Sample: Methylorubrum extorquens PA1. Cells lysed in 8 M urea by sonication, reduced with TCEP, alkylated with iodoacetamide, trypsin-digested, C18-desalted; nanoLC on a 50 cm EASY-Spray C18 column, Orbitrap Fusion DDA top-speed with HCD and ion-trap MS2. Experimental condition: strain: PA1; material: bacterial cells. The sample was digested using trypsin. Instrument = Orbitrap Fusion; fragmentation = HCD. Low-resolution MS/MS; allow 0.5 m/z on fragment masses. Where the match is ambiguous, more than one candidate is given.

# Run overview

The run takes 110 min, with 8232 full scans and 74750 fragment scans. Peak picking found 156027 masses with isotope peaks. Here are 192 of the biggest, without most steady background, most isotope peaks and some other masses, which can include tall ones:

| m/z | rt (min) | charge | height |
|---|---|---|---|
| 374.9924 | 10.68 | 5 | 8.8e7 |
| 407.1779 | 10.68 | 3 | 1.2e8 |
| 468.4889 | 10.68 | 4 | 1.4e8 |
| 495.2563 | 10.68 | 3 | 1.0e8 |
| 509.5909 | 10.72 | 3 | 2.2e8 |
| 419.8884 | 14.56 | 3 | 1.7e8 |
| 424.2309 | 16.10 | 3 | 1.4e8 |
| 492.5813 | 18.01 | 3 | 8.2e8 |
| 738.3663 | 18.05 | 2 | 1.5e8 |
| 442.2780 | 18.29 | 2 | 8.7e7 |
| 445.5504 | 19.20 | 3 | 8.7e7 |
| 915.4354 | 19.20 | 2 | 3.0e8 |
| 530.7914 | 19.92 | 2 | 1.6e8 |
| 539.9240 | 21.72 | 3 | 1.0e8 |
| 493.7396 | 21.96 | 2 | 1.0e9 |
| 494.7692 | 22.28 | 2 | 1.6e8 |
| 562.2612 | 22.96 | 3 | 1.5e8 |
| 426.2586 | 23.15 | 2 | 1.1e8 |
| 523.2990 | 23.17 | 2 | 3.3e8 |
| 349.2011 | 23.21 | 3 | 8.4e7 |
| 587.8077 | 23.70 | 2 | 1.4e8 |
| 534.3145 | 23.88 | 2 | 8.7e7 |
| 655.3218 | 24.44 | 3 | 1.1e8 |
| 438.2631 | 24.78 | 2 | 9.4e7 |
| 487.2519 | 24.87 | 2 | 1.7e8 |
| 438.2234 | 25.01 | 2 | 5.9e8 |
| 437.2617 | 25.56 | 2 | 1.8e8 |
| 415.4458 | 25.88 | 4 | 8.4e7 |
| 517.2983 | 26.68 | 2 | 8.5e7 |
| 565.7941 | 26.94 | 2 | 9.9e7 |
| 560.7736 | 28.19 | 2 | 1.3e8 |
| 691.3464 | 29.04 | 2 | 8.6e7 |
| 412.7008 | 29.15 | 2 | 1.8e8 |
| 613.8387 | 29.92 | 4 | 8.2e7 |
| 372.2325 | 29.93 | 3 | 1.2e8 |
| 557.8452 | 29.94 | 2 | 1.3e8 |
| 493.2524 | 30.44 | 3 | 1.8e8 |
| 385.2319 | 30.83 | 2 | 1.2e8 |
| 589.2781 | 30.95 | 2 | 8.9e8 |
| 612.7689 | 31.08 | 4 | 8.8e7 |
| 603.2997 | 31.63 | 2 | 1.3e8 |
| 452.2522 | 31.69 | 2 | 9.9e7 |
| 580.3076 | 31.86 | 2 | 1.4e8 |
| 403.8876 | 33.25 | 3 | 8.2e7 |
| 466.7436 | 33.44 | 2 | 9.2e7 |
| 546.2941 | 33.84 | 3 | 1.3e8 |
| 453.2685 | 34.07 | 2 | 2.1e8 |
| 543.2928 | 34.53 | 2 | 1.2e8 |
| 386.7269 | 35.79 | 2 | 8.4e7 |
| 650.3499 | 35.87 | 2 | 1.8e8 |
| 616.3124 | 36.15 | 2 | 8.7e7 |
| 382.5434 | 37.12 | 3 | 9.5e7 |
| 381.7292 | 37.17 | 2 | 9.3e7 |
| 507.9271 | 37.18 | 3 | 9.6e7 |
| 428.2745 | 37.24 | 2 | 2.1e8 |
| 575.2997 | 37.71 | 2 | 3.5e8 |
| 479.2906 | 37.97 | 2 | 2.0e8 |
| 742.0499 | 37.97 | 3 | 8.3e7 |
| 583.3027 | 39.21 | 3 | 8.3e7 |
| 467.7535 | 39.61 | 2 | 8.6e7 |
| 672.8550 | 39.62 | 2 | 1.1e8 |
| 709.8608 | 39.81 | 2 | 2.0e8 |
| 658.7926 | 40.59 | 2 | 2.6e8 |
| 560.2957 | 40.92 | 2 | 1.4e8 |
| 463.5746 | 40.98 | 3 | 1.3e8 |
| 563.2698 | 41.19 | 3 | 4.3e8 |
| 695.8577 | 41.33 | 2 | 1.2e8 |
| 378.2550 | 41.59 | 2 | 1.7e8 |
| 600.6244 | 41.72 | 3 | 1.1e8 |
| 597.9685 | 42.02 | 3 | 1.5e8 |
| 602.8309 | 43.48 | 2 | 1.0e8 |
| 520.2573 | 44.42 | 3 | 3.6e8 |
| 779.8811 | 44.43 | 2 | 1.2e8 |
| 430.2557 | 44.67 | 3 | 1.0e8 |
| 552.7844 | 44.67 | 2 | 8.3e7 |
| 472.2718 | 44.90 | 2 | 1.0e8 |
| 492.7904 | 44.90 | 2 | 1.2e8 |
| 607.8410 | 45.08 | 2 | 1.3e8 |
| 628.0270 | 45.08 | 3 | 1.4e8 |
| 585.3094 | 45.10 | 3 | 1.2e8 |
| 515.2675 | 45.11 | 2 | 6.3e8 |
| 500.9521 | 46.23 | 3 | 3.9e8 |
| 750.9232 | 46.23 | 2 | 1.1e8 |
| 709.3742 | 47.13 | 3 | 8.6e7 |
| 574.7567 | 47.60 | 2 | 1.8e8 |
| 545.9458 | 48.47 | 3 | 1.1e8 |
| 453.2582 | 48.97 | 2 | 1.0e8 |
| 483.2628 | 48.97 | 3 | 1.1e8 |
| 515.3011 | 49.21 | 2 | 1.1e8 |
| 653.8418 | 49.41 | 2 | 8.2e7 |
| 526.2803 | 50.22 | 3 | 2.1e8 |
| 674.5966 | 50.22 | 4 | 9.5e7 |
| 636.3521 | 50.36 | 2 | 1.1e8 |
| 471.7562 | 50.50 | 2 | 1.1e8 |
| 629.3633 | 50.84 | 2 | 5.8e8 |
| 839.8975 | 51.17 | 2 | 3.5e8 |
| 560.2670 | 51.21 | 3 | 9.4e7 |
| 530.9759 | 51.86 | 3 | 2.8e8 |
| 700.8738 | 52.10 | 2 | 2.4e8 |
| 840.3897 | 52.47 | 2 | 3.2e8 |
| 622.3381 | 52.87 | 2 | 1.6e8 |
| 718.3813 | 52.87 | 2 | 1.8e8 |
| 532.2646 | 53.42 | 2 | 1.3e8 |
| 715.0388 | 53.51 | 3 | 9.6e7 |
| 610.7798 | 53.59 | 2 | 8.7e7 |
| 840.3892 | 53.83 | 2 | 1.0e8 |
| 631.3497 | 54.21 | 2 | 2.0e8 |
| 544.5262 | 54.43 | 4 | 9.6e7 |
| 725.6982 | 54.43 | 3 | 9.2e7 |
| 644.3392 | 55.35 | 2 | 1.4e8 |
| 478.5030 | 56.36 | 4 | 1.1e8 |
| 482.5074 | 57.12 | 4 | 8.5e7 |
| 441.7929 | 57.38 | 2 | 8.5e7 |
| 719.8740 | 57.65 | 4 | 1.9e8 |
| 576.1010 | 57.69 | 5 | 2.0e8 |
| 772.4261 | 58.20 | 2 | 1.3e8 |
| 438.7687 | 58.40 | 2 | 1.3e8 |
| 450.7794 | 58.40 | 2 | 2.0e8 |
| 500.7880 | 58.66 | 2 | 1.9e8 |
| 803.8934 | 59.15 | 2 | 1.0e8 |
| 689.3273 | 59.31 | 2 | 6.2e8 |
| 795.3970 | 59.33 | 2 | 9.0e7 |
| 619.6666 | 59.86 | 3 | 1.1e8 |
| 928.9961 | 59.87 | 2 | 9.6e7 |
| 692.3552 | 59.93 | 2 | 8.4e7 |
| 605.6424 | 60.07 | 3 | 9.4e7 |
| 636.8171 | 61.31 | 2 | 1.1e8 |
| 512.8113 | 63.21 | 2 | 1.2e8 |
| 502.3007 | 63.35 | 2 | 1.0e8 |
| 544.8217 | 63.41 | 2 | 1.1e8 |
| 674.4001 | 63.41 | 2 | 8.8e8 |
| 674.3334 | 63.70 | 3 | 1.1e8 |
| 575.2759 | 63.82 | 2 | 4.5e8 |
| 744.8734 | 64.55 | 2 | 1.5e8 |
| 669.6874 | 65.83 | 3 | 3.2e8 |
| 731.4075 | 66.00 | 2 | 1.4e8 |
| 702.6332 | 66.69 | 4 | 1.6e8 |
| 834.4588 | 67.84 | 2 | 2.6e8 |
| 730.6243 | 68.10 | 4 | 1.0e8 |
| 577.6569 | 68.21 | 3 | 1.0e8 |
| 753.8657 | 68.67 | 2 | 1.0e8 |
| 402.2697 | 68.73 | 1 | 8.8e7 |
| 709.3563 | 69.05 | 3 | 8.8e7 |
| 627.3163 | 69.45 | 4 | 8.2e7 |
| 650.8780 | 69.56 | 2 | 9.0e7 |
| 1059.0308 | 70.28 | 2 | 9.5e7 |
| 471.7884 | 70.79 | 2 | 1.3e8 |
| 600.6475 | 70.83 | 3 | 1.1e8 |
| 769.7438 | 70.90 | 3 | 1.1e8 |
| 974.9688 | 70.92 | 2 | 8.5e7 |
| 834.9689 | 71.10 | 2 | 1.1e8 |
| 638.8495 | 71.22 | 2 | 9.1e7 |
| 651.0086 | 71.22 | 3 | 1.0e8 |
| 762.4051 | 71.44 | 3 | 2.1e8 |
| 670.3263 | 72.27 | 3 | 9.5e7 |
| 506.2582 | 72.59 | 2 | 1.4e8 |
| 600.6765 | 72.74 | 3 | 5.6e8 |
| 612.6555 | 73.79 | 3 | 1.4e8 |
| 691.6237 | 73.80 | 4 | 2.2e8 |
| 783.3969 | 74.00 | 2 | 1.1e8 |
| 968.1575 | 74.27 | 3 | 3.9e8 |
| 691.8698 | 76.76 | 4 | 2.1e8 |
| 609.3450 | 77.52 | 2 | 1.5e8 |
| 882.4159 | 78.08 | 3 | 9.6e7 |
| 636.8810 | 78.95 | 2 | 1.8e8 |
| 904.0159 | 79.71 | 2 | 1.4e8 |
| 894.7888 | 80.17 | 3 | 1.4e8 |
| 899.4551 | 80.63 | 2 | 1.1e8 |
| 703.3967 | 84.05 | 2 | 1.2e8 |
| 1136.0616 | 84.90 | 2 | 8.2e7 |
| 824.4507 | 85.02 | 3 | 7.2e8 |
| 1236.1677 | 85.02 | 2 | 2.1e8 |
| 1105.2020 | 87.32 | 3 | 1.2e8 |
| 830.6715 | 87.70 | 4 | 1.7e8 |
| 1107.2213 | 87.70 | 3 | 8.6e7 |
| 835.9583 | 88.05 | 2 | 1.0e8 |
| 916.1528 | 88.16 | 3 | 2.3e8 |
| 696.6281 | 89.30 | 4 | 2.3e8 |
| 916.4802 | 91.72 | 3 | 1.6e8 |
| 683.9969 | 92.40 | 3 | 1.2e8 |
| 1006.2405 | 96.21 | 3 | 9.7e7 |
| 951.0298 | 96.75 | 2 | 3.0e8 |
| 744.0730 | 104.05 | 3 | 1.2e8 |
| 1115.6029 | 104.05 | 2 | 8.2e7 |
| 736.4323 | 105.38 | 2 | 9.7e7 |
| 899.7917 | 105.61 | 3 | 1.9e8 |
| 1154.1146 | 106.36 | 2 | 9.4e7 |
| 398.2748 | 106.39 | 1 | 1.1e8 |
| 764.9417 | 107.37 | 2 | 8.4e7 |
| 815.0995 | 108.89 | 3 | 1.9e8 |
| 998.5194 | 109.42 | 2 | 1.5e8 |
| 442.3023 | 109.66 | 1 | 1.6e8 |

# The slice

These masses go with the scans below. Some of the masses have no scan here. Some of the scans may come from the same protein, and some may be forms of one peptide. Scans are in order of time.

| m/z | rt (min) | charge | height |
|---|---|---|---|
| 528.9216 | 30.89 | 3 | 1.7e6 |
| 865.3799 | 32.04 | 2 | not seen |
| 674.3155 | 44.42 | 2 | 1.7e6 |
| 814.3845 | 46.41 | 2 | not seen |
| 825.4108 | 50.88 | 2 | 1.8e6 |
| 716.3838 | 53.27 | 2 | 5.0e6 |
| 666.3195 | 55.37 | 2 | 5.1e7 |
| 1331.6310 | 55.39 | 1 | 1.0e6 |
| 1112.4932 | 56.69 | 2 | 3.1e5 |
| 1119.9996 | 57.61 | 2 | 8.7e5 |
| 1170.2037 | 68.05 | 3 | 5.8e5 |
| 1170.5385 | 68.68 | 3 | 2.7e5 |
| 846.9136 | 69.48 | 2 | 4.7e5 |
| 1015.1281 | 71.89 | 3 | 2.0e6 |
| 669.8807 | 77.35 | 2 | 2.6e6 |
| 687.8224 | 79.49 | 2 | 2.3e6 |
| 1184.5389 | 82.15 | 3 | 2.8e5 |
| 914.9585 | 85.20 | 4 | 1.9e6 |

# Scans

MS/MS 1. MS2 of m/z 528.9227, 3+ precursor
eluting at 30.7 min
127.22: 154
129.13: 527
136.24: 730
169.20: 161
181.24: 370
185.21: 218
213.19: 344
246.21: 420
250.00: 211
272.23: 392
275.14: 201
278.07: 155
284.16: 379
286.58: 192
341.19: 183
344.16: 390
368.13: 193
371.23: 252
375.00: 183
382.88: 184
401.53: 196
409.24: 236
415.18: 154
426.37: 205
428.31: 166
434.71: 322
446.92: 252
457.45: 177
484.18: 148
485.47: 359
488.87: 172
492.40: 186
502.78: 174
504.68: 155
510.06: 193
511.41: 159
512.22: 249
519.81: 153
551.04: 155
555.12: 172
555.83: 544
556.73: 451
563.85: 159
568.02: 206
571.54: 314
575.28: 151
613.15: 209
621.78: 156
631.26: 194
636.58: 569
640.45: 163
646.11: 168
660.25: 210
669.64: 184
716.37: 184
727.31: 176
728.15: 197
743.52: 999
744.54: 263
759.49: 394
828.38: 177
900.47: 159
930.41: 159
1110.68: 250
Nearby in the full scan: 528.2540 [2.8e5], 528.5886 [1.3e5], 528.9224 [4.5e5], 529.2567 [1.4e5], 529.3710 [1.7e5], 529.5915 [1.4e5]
Assignment: MPDMPAAKPASSEPR (secure)
From: LexA repressor (lexA, A0AAX3WH31, Methylorubrum extorquens)
Ions assigned:
y(2) 272.23
y(5) 575.28
y(7) 743.52
y(11) 1110.68
y(11)++ 555.83
y(11)+++ 371.23
y(12)++ 621.78
y(14)++ 727.31
y(14)+++ 485.47
b(3) 344.16
y(7) M+1 744.54

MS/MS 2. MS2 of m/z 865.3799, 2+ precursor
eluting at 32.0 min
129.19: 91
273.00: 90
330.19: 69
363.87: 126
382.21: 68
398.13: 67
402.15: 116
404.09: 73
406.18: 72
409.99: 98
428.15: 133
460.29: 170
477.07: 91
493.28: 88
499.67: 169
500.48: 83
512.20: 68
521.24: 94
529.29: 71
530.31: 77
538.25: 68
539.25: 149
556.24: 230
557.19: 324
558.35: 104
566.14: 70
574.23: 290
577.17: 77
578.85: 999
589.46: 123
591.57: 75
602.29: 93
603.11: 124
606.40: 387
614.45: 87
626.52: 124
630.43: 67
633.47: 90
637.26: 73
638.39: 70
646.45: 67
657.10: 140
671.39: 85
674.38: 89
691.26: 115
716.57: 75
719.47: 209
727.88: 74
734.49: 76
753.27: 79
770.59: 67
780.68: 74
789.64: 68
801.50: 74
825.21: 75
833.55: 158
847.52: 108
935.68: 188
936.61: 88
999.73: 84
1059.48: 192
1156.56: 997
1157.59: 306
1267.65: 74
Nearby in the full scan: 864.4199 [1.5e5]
Assignment: GDTGNEPPENLSDEAGK (probable)
From: MxaD protein (mxaD, Q49142, Methylorubrum extorquens)
Ions assigned:
y(4) 404.09
y(6) 606.40
y(7) 719.47
y(8) 833.55
y(10) 1059.48
y(10)++ 530.31
y(11) 1156.56
y(11)++ 578.85
b(6) 574.23
b(7) 671.39
y(1)-H2O 129.19
y(12)-H2O 1267.65
y(15)-H2O++ 770.59
b(5)-NH3 428.15
b(6)-H2O 556.24
b(6)-NH3 557.19
b(6)-NH3 M+1 558.35
y(11) M+1 1157.59

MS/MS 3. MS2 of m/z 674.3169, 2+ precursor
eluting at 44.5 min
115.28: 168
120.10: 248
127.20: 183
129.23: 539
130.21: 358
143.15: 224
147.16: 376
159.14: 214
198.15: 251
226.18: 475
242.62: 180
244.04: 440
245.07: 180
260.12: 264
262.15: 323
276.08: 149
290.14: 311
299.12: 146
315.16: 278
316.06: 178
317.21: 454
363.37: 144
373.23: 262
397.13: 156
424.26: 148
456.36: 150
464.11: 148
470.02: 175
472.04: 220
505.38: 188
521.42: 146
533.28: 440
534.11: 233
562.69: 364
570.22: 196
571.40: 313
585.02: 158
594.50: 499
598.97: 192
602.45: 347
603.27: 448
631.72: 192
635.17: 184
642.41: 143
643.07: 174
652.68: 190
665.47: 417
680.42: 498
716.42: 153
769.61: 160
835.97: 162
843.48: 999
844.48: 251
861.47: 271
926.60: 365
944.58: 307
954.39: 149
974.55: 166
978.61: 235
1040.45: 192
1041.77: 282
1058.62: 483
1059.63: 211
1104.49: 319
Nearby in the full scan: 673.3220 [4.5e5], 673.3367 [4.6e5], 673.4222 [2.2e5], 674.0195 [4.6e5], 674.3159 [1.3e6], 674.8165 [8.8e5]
Assignment: AAM[Oxidation]NTYFSEGLK (secure)
From: MxaD protein (mxaD, Q49142, Methylorubrum extorquens)
Ions assigned:
y(1) 147.16
y(2) 260.12
y(3) 317.21
y(5) 533.28
y(6) 680.42
y(7) 843.48
y(8) 944.58
y(9) 1058.62
y(10)++ 603.27
b(2) 143.15
b(3) 290.14
b(5) 505.38
y(1)-H2O 129.23
y(9)-H2O 1040.45
a(2) 115.28
a(3) 262.15
p-H2O++ 665.47
imm(F) 120.10
y(7) M+1 844.48
y(9) M+1 1059.63

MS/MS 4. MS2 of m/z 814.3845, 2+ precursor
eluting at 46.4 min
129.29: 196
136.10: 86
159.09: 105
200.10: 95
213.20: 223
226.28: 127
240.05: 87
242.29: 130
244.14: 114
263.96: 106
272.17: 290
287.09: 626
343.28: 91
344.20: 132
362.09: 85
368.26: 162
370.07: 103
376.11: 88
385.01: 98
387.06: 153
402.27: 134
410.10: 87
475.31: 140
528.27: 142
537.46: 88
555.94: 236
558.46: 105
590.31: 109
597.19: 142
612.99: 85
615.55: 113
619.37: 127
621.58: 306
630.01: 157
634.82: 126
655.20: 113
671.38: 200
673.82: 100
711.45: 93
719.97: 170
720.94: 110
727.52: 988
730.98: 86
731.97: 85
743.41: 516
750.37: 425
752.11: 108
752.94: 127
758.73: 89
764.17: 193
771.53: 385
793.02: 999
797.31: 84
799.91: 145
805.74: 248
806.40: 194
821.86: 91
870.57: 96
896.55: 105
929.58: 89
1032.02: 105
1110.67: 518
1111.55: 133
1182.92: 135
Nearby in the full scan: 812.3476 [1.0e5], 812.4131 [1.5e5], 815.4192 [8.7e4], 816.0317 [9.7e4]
Assignment: [Carbamyl]-MPDMPAAKPASSEPR (outside chance)
From: LexA repressor (lexA, A0AAX3WH31, Methylorubrum extorquens), if the peptide is right
Ions assigned:
y(7) 743.41
y(11) 1110.67
y(11)++ 555.94
y(12)++ 621.58
b(3) 387.06
b(5)-H2O 597.19
a(2) 244.14
b(2) or y(2) 272.17
y(14)++ or b(14)++ 727.52
y(11) M+1 1111.55

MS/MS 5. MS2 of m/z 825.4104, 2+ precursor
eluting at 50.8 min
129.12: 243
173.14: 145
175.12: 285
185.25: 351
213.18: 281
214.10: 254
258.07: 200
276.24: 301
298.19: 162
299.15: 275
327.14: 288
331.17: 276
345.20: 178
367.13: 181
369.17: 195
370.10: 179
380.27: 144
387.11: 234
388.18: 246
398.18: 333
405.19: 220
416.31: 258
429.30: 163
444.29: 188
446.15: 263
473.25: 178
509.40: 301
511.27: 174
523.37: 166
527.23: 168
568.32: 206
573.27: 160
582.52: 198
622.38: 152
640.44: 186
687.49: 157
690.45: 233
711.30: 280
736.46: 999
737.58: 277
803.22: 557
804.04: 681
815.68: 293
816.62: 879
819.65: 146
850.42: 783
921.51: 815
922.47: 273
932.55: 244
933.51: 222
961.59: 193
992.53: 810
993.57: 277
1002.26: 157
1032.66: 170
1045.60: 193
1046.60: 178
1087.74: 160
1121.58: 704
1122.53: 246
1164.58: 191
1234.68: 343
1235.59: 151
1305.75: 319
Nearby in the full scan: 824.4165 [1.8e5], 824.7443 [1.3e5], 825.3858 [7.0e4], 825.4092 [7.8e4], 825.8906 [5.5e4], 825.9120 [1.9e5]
Assignment: GSSIALEAANPAYETR (secure)
From: LexA repressor (lexA, A0AAX3WH31, Methylorubrum extorquens)
Ions assigned:
y(1) 175.12
y(2) 276.24
y(3) 405.19
y(4) 568.32
y(6) 736.46
y(7) 850.42
y(8) 921.51
y(9) 992.53
y(10) 1121.58
y(11) 1234.68
y(12) 1305.75
b(4) 345.20
b(5) 416.31
y(5)-NH3 622.38
b(4)-H2O 327.14
b(5)-H2O 398.18
b(6)-H2O 511.27
b(7)-H2O 640.44
a(5) or y(3)-NH3 388.18
p-H2O++ 816.62
y(6) M+1 737.58
y(8) M+1 922.47
y(10) M+1 1122.53
y(11) M+1 1235.59

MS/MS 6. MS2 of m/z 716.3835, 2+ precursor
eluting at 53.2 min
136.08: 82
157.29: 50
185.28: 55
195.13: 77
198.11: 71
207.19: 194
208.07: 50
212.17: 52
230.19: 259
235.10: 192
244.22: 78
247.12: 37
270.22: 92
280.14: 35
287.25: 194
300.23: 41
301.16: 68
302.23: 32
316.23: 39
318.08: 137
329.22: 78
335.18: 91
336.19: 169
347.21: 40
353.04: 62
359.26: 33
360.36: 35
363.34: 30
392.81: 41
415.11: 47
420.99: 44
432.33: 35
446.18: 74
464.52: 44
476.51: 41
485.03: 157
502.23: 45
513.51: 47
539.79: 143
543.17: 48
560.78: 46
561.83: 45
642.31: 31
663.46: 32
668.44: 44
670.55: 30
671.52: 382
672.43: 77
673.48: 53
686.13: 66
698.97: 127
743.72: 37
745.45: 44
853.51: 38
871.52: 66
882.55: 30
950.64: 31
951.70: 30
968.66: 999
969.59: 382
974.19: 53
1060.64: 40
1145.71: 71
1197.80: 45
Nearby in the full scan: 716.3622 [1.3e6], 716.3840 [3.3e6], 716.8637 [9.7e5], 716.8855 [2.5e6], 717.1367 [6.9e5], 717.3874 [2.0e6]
Assignment: AYTQPSLPTIANR (secure)
From: Lipoprotein (BK022_14870, A0A1S1P482, Methylorubrum extorquens)
Ions assigned:
y(3) 360.36
y(6) 671.52
y(7)++ 392.81
y(8) 871.52
y(9) 968.66
y(9)++ 485.03
y(11) 1197.80
b(2) 235.10
b(3) 336.19
y(8)-H2O 853.51
y(9)-H2O 950.64
y(10)-H2O++ 539.79
b(3)-H2O 318.08
b(4)-H2O 446.18
a(2) 207.19
imm(Y) 136.08
y(6) M+1 672.43
y(9) M+1 969.59

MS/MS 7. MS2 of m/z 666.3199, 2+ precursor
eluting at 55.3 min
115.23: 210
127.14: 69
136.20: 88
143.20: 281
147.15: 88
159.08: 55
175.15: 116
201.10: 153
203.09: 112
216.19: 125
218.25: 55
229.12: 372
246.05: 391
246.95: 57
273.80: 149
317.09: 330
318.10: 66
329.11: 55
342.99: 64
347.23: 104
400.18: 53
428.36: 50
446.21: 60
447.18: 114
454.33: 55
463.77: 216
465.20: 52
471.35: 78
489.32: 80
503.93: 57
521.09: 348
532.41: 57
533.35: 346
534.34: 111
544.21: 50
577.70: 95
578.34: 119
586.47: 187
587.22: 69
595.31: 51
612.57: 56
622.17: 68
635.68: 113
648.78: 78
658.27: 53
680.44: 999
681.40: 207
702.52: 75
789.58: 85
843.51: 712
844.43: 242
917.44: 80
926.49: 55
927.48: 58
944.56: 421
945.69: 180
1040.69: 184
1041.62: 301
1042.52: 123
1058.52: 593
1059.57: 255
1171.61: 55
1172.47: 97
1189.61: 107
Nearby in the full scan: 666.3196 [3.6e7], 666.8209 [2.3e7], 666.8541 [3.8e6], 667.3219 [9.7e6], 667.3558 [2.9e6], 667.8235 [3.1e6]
Compared with scan 3, this peptide measures about 15.99 Da lighter. Recurring here: scan 3's b(2), y(1), y(3), y(5), y(6), y(7), y(8) and y(9). Shifted by that mass, divided by the ion's charge: that scan's b(5) to 489.32, y(10)++ to 595.31.
Assignment: AAMNTYFSEGLK (secure)
From: MxaD protein (mxaD, Q49142, Methylorubrum extorquens)
Ions assigned:
y(1) 147.15
y(3) 317.09
y(4) 446.21
y(5) 533.35
y(6) 680.44
y(7) 843.51
y(8) 944.56
y(9) 1058.52
y(10) 1189.61
y(10)++ 595.31
b(2) 143.20
b(5) 489.32
y(4)-H2O 428.36
y(8)-H2O 926.49
y(8)-NH3 927.48
y(8)-H2O++ 463.77
y(10)-H2O 1171.61
y(10)-H2O++ 586.47
b(5)-H2O 471.35
a(2) 115.23
a(3) 246.05
imm(Y) 136.20
y(5) M+1 534.34
y(6) M+1 681.40
y(7) M+1 844.43
y(8) M+1 945.69
y(9) M+1 1059.57

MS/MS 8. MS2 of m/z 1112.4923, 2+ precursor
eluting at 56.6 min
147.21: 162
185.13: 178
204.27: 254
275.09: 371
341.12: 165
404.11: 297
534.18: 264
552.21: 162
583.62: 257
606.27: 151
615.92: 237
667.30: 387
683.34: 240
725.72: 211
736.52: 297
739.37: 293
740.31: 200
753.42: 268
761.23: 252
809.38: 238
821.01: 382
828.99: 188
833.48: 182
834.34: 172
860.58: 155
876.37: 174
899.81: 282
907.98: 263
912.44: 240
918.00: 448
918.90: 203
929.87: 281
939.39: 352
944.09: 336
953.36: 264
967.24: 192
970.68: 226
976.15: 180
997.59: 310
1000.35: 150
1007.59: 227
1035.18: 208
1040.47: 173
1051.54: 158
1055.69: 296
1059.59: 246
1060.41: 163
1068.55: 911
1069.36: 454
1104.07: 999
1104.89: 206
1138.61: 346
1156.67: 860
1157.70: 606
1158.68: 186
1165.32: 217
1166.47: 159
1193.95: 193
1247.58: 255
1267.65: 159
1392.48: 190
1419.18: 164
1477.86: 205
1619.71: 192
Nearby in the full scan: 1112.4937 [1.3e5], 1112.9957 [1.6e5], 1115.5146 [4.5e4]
Relative to scan 2, the neutral mass is about 494.22 Da heavier. Recurring here: scan 2's y(4), y(6), y(8), y(10) and y(11). Shifted by that mass: that scan's b(6) to 1068.55 (b(9) here), b(7) to 1165.32 (b(10) here).
Assignment: [Formyl]-FYRGDTGNEPPENLSDEAGK (favoured)
From: MxaD protein (mxaD, Q49142, Methylorubrum extorquens), if the peptide is right
Ions assigned:
y(1) 147.21
y(2) 204.27
y(3) 275.09
y(4) 404.11
y(6) 606.27
y(8) 833.48
y(10) 1059.59
y(11) 1156.67
b(4) 552.21
b(5) 667.30
b(8) 939.39
b(9) 1068.55
b(10) 1165.32
b(13)++ 753.42
y(12)-H2O 1267.65
b(4)-H2O 534.18
b(9)-NH3 1051.54
a(9) 1040.47
y(10) M+1 1060.41
b(9) M+1 1069.36
y(11) M+1 1157.70
b(10) M+1 1166.47

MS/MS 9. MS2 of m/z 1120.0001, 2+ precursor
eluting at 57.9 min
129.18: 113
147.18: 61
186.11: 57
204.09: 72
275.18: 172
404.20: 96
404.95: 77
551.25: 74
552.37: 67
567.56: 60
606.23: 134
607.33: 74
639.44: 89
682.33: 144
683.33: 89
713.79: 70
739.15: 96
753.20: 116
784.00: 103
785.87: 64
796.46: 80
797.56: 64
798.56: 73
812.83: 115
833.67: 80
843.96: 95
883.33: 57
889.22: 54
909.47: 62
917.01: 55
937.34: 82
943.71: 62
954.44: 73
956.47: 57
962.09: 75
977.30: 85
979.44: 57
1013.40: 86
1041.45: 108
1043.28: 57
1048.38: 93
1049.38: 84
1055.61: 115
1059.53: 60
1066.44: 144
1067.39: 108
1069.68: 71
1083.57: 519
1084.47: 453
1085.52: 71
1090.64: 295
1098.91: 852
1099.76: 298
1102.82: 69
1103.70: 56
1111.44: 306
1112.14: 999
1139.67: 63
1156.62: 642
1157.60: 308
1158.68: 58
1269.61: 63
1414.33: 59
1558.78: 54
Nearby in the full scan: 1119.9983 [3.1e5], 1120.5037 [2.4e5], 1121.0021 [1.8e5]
Against scan 2, the neutral mass is about 509.24 Da heavier. Recurring here: that scan's y(4), y(6), y(10) and y(11). Moved by the same mass: scan 2's b(6) to 1083.57 (b(9) here).
Assignment: [Carbamyl]-FYRGDTGNEPPENLSDEAGK (favoured)
From: MxaD protein (mxaD, Q49142, Methylorubrum extorquens), if the peptide is right
Ions assigned:
y(1) 147.18
y(2) 204.09
y(3) 275.18
y(4) 404.20
y(6) 606.23
y(10) 1059.53
y(11) 1156.62
y(18)++ 943.71
b(5) 682.33
b(8) 954.44
b(9) 1083.57
b(11)++ 639.44
y(1)-H2O 129.18
y(2)-H2O 186.11
y(10)-H2O 1041.45
y(11)-NH3 1139.67
b(8)-NH3 937.34
b(9)-NH3 1066.44
a(9) 1055.61
p-H2O++ 1111.44
b(9)-NH3 M+1 1067.39
b(9) M+1 1084.47
y(11) M+1 1157.60

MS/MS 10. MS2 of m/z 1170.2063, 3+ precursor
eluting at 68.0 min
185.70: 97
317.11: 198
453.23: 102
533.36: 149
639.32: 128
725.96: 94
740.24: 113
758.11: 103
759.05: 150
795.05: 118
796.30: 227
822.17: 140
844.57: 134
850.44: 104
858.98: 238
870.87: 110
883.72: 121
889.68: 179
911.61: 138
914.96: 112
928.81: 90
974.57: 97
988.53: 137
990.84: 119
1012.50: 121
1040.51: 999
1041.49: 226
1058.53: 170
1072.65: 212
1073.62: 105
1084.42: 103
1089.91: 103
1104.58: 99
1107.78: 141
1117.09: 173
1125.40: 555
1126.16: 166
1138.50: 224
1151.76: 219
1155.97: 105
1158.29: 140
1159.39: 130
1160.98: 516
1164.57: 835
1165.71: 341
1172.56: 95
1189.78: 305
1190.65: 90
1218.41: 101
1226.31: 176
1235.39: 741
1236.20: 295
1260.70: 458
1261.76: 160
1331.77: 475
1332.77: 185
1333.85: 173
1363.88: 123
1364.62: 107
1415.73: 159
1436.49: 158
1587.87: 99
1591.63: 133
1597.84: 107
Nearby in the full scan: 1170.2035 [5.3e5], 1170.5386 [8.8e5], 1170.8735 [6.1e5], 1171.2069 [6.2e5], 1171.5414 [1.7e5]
Against scan 7, this peptide measures about 2176.97 Da heavier. The peaks in common include that scan's y(3), y(5), y(9) and y(10).
Assignment: FYRGDTGNEPPENLSDEAGKAAMNTYFSEGLK (secure)
From: MxaD protein (mxaD, Q49142, Methylorubrum extorquens)
Ions assigned:
y(3) 317.11
y(5) 533.36
y(9) 1058.53
y(10) 1189.78
y(11) 1260.70
y(12) 1331.77
y(15) 1587.87
y(16)++ 858.98
y(21)++ 1138.50
y(23)++ 1235.39
b(5) 639.32
b(6) 740.24
b(8) 911.61
b(9) 1040.51
b(14)++ 796.30
b(20)++ 1089.91
b(21)++ 1125.40
b(22)++ 1160.98
b(25)+++ 889.68
y(10)-NH3 1172.56
b(22)-H2O++ 1151.76
a(9) 1012.50
y(14)++ or y(21)+++ 759.05
b(23)++ or y(23)-H2O++ 1226.31
p-H2O+++ 1164.57
b(9) M+1 1041.49
y(10) M+1 1190.65
y(11) M+1 1261.76
y(12) M+1 1332.77

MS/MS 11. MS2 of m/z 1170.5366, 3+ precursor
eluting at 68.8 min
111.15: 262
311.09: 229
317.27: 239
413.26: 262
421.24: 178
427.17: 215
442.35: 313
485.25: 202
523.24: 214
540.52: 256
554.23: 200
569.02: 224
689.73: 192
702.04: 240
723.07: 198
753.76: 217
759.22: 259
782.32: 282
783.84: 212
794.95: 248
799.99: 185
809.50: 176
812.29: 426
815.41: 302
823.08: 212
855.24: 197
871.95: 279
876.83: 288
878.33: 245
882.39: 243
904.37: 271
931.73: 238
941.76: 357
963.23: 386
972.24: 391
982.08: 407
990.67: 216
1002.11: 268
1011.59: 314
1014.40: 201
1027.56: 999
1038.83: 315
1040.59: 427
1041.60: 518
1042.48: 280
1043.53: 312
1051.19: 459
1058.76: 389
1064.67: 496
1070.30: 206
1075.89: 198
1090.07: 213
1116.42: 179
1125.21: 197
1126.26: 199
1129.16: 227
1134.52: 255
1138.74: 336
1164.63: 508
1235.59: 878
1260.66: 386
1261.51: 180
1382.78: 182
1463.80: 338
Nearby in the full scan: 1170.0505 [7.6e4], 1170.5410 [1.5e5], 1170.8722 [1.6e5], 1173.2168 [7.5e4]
Assignment: FYRGDTGNEPPEN[Deamidated]LSDEAGKAAMNTYFSEGLK (outside chance); or FYRGDTGNEPPENLSDEAGKAAMN[Deamidated]TYFSEGLK (outside chance); or FYRGDTGNEPPENLSDEAGKAAMNTYFSEGLK as its M+1 isotope (outside chance)
From: MxaD protein (mxaD, Q49142, Methylorubrum extorquens), if the peptide is right
Ions assigned (best match):
y(3) 317.27
y(9) 1058.76
y(11) 1260.66
y(14)++ 759.22
y(21)++ 1138.74
y(23)++ 1235.59
b(2) 311.09
b(9) 1040.59
b(20)++ 1090.07
p-H2O+++ 1164.63
y(11) M+1 1261.51

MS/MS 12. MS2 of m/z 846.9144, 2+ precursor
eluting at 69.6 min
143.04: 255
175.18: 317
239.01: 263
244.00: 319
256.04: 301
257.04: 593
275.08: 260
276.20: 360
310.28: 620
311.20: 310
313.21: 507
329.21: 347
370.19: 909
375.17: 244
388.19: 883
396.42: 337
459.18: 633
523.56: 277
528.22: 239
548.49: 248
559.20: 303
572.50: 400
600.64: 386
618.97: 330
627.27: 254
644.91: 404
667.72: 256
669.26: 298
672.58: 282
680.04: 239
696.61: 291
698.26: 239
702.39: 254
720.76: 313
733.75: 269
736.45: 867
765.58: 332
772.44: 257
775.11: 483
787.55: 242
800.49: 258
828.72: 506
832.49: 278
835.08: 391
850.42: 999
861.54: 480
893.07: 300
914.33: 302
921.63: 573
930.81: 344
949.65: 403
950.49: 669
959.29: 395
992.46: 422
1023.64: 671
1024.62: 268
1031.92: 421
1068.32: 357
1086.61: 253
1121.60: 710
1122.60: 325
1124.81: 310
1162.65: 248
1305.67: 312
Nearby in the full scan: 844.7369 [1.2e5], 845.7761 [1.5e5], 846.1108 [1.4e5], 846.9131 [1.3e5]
Compared with scan 5, this peptide measures about 43.01 Da heavier. The peaks in common include scan 5's y(1), y(2), y(6), y(7), y(8), y(9), y(10) and y(12). Moved by the same mass: that scan's b(4) to 388.19, b(5) to 459.18.
Assignment: [Carbamyl]-GSSIALEAANPAYETR (probable)
From: LexA repressor (lexA, A0AAX3WH31, Methylorubrum extorquens)
Ions assigned:
y(1) 175.18
y(2) 276.20
y(6) 736.45
y(7) 850.42
y(8) 921.63
y(9) 992.46
y(10) 1121.60
y(12) 1305.67
b(3) 275.08
b(4) 388.19
b(5) 459.18
b(6) 572.50
b(8) 772.44
y(7)-H2O 832.49
b(3)-H2O 257.04
b(4)-H2O 370.19
y(10) M+1 1122.60

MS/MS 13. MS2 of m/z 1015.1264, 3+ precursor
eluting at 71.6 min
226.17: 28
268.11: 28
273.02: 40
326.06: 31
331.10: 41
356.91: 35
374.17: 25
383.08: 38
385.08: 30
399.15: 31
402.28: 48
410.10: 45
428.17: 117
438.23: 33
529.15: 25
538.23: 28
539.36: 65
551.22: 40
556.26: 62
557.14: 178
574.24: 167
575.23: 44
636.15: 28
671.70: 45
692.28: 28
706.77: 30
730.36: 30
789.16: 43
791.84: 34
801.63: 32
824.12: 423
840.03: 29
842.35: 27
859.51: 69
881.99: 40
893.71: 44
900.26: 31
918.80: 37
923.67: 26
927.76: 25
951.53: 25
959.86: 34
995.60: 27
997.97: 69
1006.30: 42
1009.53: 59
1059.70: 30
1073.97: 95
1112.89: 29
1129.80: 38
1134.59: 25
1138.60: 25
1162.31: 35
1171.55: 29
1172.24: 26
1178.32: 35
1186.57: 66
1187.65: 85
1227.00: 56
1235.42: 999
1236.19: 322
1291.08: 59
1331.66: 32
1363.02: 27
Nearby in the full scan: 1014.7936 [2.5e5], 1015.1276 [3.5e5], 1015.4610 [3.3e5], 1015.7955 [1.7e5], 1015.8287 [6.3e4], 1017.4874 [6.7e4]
Assignment: GDTGNEPPENLSDEAGKAAMNTYFSEGLK as its M+1 isotope (favoured); or GDTGNEPPEN[Deamidated]LSDEAGKAAMNTYFSEGLK (outside chance)
From: MxaD protein (mxaD, Q49142, Methylorubrum extorquens)
Ions assigned (best match):
y(12) 1331.66
y(20)++ 1073.97
y(22)++ 1186.57
y(23)++ 1235.42
y(23)+++ 824.12
b(4) 331.10
b(6) 574.24
y(10)-H2O 1171.55
b(6)-H2O 556.26
b(6)-NH3 557.14
b(5)-NH3 or y(4)-H2O 428.17
b(6) M+1 575.23

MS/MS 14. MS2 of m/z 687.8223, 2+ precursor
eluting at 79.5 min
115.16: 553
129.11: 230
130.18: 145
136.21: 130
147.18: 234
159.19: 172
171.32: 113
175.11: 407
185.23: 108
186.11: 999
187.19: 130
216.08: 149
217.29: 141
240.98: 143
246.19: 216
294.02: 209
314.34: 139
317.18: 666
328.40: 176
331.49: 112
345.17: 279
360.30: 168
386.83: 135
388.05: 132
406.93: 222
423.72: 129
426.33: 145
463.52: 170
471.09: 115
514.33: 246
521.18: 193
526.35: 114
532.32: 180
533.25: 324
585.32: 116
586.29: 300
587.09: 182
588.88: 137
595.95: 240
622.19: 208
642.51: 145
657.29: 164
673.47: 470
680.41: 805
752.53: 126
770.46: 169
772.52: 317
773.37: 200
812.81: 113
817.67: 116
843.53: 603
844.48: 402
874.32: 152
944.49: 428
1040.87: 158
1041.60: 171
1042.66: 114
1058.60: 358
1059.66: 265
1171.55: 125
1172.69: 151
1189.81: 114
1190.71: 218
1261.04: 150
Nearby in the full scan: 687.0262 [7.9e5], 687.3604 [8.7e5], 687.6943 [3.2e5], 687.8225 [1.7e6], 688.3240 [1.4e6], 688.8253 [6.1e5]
Against scan 7, this peptide measures about 43.00 Da heavier. Shared peaks include scan 7's y(1), y(5), y(6), y(7), y(8) and y(9). Moved by the same mass: that scan's b(2) to 186.11, b(5) to 532.32.
Assignment: [Carbamyl]-AAMNTYFSEGLK (favoured)
From: MxaD protein (mxaD, Q49142, Methylorubrum extorquens), if the peptide is right
Ions assigned:
y(1) 147.18
y(5) 533.25
y(6) 680.41
y(7) 843.53
y(8) 944.49
y(9) 1058.60
b(1) 115.16
b(2) 186.11
b(5) 532.32
y(1)-H2O 129.11
y(10)-H2O 1171.55
b(5)-H2O 514.33
b(3) or y(3) 317.18
imm(Y) 136.21
y(7) M+1 844.48
y(9) M+1 1059.66

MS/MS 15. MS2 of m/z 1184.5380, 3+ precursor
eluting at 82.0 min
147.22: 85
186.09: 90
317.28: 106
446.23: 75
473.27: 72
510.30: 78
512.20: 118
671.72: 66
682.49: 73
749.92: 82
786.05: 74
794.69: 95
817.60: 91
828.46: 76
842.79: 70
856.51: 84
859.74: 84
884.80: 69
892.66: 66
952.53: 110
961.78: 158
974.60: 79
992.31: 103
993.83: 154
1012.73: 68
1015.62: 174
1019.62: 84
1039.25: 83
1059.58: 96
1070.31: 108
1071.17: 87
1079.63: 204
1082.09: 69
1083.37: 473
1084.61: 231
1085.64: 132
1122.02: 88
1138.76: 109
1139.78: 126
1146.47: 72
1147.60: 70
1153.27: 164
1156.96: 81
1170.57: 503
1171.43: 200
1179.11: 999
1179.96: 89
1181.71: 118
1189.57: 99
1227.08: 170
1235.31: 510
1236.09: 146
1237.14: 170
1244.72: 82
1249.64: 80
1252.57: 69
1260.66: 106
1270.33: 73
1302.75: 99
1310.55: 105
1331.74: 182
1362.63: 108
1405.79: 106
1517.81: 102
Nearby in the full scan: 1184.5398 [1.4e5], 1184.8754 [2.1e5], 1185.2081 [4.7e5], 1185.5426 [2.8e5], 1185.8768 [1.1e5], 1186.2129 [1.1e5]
Assignment: [Carbamyl]-FYRGDTGNEPPENLSDEAGKAAMNTYFSEGLK (outside chance)
From: MxaD protein (mxaD, Q49142, Methylorubrum extorquens), if the peptide is right
Ions assigned:
y(1) 147.22
y(3) 317.28
y(4) 446.23
y(10) 1189.57
y(11) 1260.66
y(12) 1331.74
y(15)++ 794.69
y(23)++ 1235.31
b(3) 510.30
b(5) 682.49
b(9) 1083.37
b(14)++ 817.60
b(21)++ 1146.47
a(11) 1249.64

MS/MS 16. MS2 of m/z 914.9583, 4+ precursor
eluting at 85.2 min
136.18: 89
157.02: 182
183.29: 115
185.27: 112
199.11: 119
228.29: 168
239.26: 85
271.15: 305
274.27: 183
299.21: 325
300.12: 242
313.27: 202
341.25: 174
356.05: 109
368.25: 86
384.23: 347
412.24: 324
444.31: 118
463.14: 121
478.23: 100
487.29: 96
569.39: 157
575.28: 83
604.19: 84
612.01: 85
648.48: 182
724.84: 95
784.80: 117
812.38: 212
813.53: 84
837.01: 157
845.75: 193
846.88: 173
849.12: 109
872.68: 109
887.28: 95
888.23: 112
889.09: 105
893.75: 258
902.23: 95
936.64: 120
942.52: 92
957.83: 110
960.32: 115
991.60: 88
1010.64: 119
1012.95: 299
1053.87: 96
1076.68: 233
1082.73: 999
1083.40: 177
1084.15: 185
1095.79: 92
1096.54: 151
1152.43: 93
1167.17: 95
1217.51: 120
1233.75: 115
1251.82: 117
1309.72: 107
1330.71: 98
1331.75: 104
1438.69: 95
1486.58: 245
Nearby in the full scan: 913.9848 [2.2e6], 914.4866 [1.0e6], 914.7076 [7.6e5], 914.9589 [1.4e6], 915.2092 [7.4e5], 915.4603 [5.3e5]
Assignment: IAAGVPISAIESQSHSISMSPDFLSGGEHYALEVR as its M+1 isotope (probable)
From: LexA repressor (lexA, A0AAX3WH31, Methylorubrum extorquens)
Ions assigned:
y(2) 274.27
y(7)++ 444.31
y(11) 1217.51
y(12) 1330.71
y(15)++ 845.75
y(26)++ 1438.69
b(2) 185.27
b(4) 313.27
b(5) 412.24
b(10) 893.75
y(5)-H2O 569.39
a(3) 228.29
a(5) 384.23
imm(Y) 136.18

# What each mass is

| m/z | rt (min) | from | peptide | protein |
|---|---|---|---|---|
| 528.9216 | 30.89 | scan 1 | MPDMPAAKPASSEPR | lexA |
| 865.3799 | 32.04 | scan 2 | GDTGNEPPENLSDEAGK | mxaD |
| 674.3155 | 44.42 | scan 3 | AAM[Oxidation]NTYFSEGLK | mxaD |
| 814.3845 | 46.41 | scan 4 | [Carbamyl]-MPDMPAAKPASSEPR (only a guess) | lexA, if the peptide is right |
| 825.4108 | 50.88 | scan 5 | GSSIALEAANPAYETR | lexA |
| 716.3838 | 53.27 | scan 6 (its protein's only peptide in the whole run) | AYTQPSLPTIANR | Lipoprotein (A0A1S1P482) (rests on one peptide) |
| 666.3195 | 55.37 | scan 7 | AAMNTYFSEGLK | mxaD |
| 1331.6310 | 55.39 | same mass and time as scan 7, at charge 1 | AAMNTYFSEGLK | mxaD |
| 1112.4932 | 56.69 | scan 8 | [Formyl]-FYRGDTGNEPPENLSDEAGK (uncertain) | mxaD, if the peptide is right |
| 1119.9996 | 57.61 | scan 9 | [Carbamyl]-FYRGDTGNEPPENLSDEAGK (uncertain) | mxaD, if the peptide is right |
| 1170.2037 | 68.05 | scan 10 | FYRGDTGNEPPENLSDEAGKAAMNTYFSEGLK | mxaD |
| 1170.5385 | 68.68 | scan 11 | FYRGDTGNEPPEN[Deamidated]LSDEAGKAAMNTYFSEGLK (only a guess) | mxaD, if the peptide is right |
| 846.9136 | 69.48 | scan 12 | [Carbamyl]-GSSIALEAANPAYETR | lexA |
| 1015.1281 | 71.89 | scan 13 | GDTGNEPPENLSDEAGKAAMNTYFSEGLK as its M+1 isotope (modification uncertain) | mxaD |
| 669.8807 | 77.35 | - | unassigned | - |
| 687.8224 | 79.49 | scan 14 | [Carbamyl]-AAMNTYFSEGLK (uncertain) | mxaD, if the peptide is right |
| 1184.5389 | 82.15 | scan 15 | [Carbamyl]-FYRGDTGNEPPENLSDEAGKAAMNTYFSEGLK (only a guess) | mxaD, if the peptide is right |
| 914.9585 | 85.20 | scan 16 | IAAGVPISAIESQSHSISMSPDFLSGGEHYALEVR as its M+1 isotope | lexA |

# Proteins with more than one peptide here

- Scans 1, 5, 12 and 16: 3 peptides of LexA repressor (lexA, A0AAX3WH31, Methylorubrum extorquens). These scans cover residues 69-83, 124-158 and 205-220 of its 240 residues. Scan 4 may belong here too.
- Scans 2, 3, 7, 10 and 13: 4 peptides of MxaD protein (mxaD, Q49142, Methylorubrum extorquens). These scans cover residues 133-164 of its 176 residues. Scans 8, 9, 11, 14 and 15 may belong here too.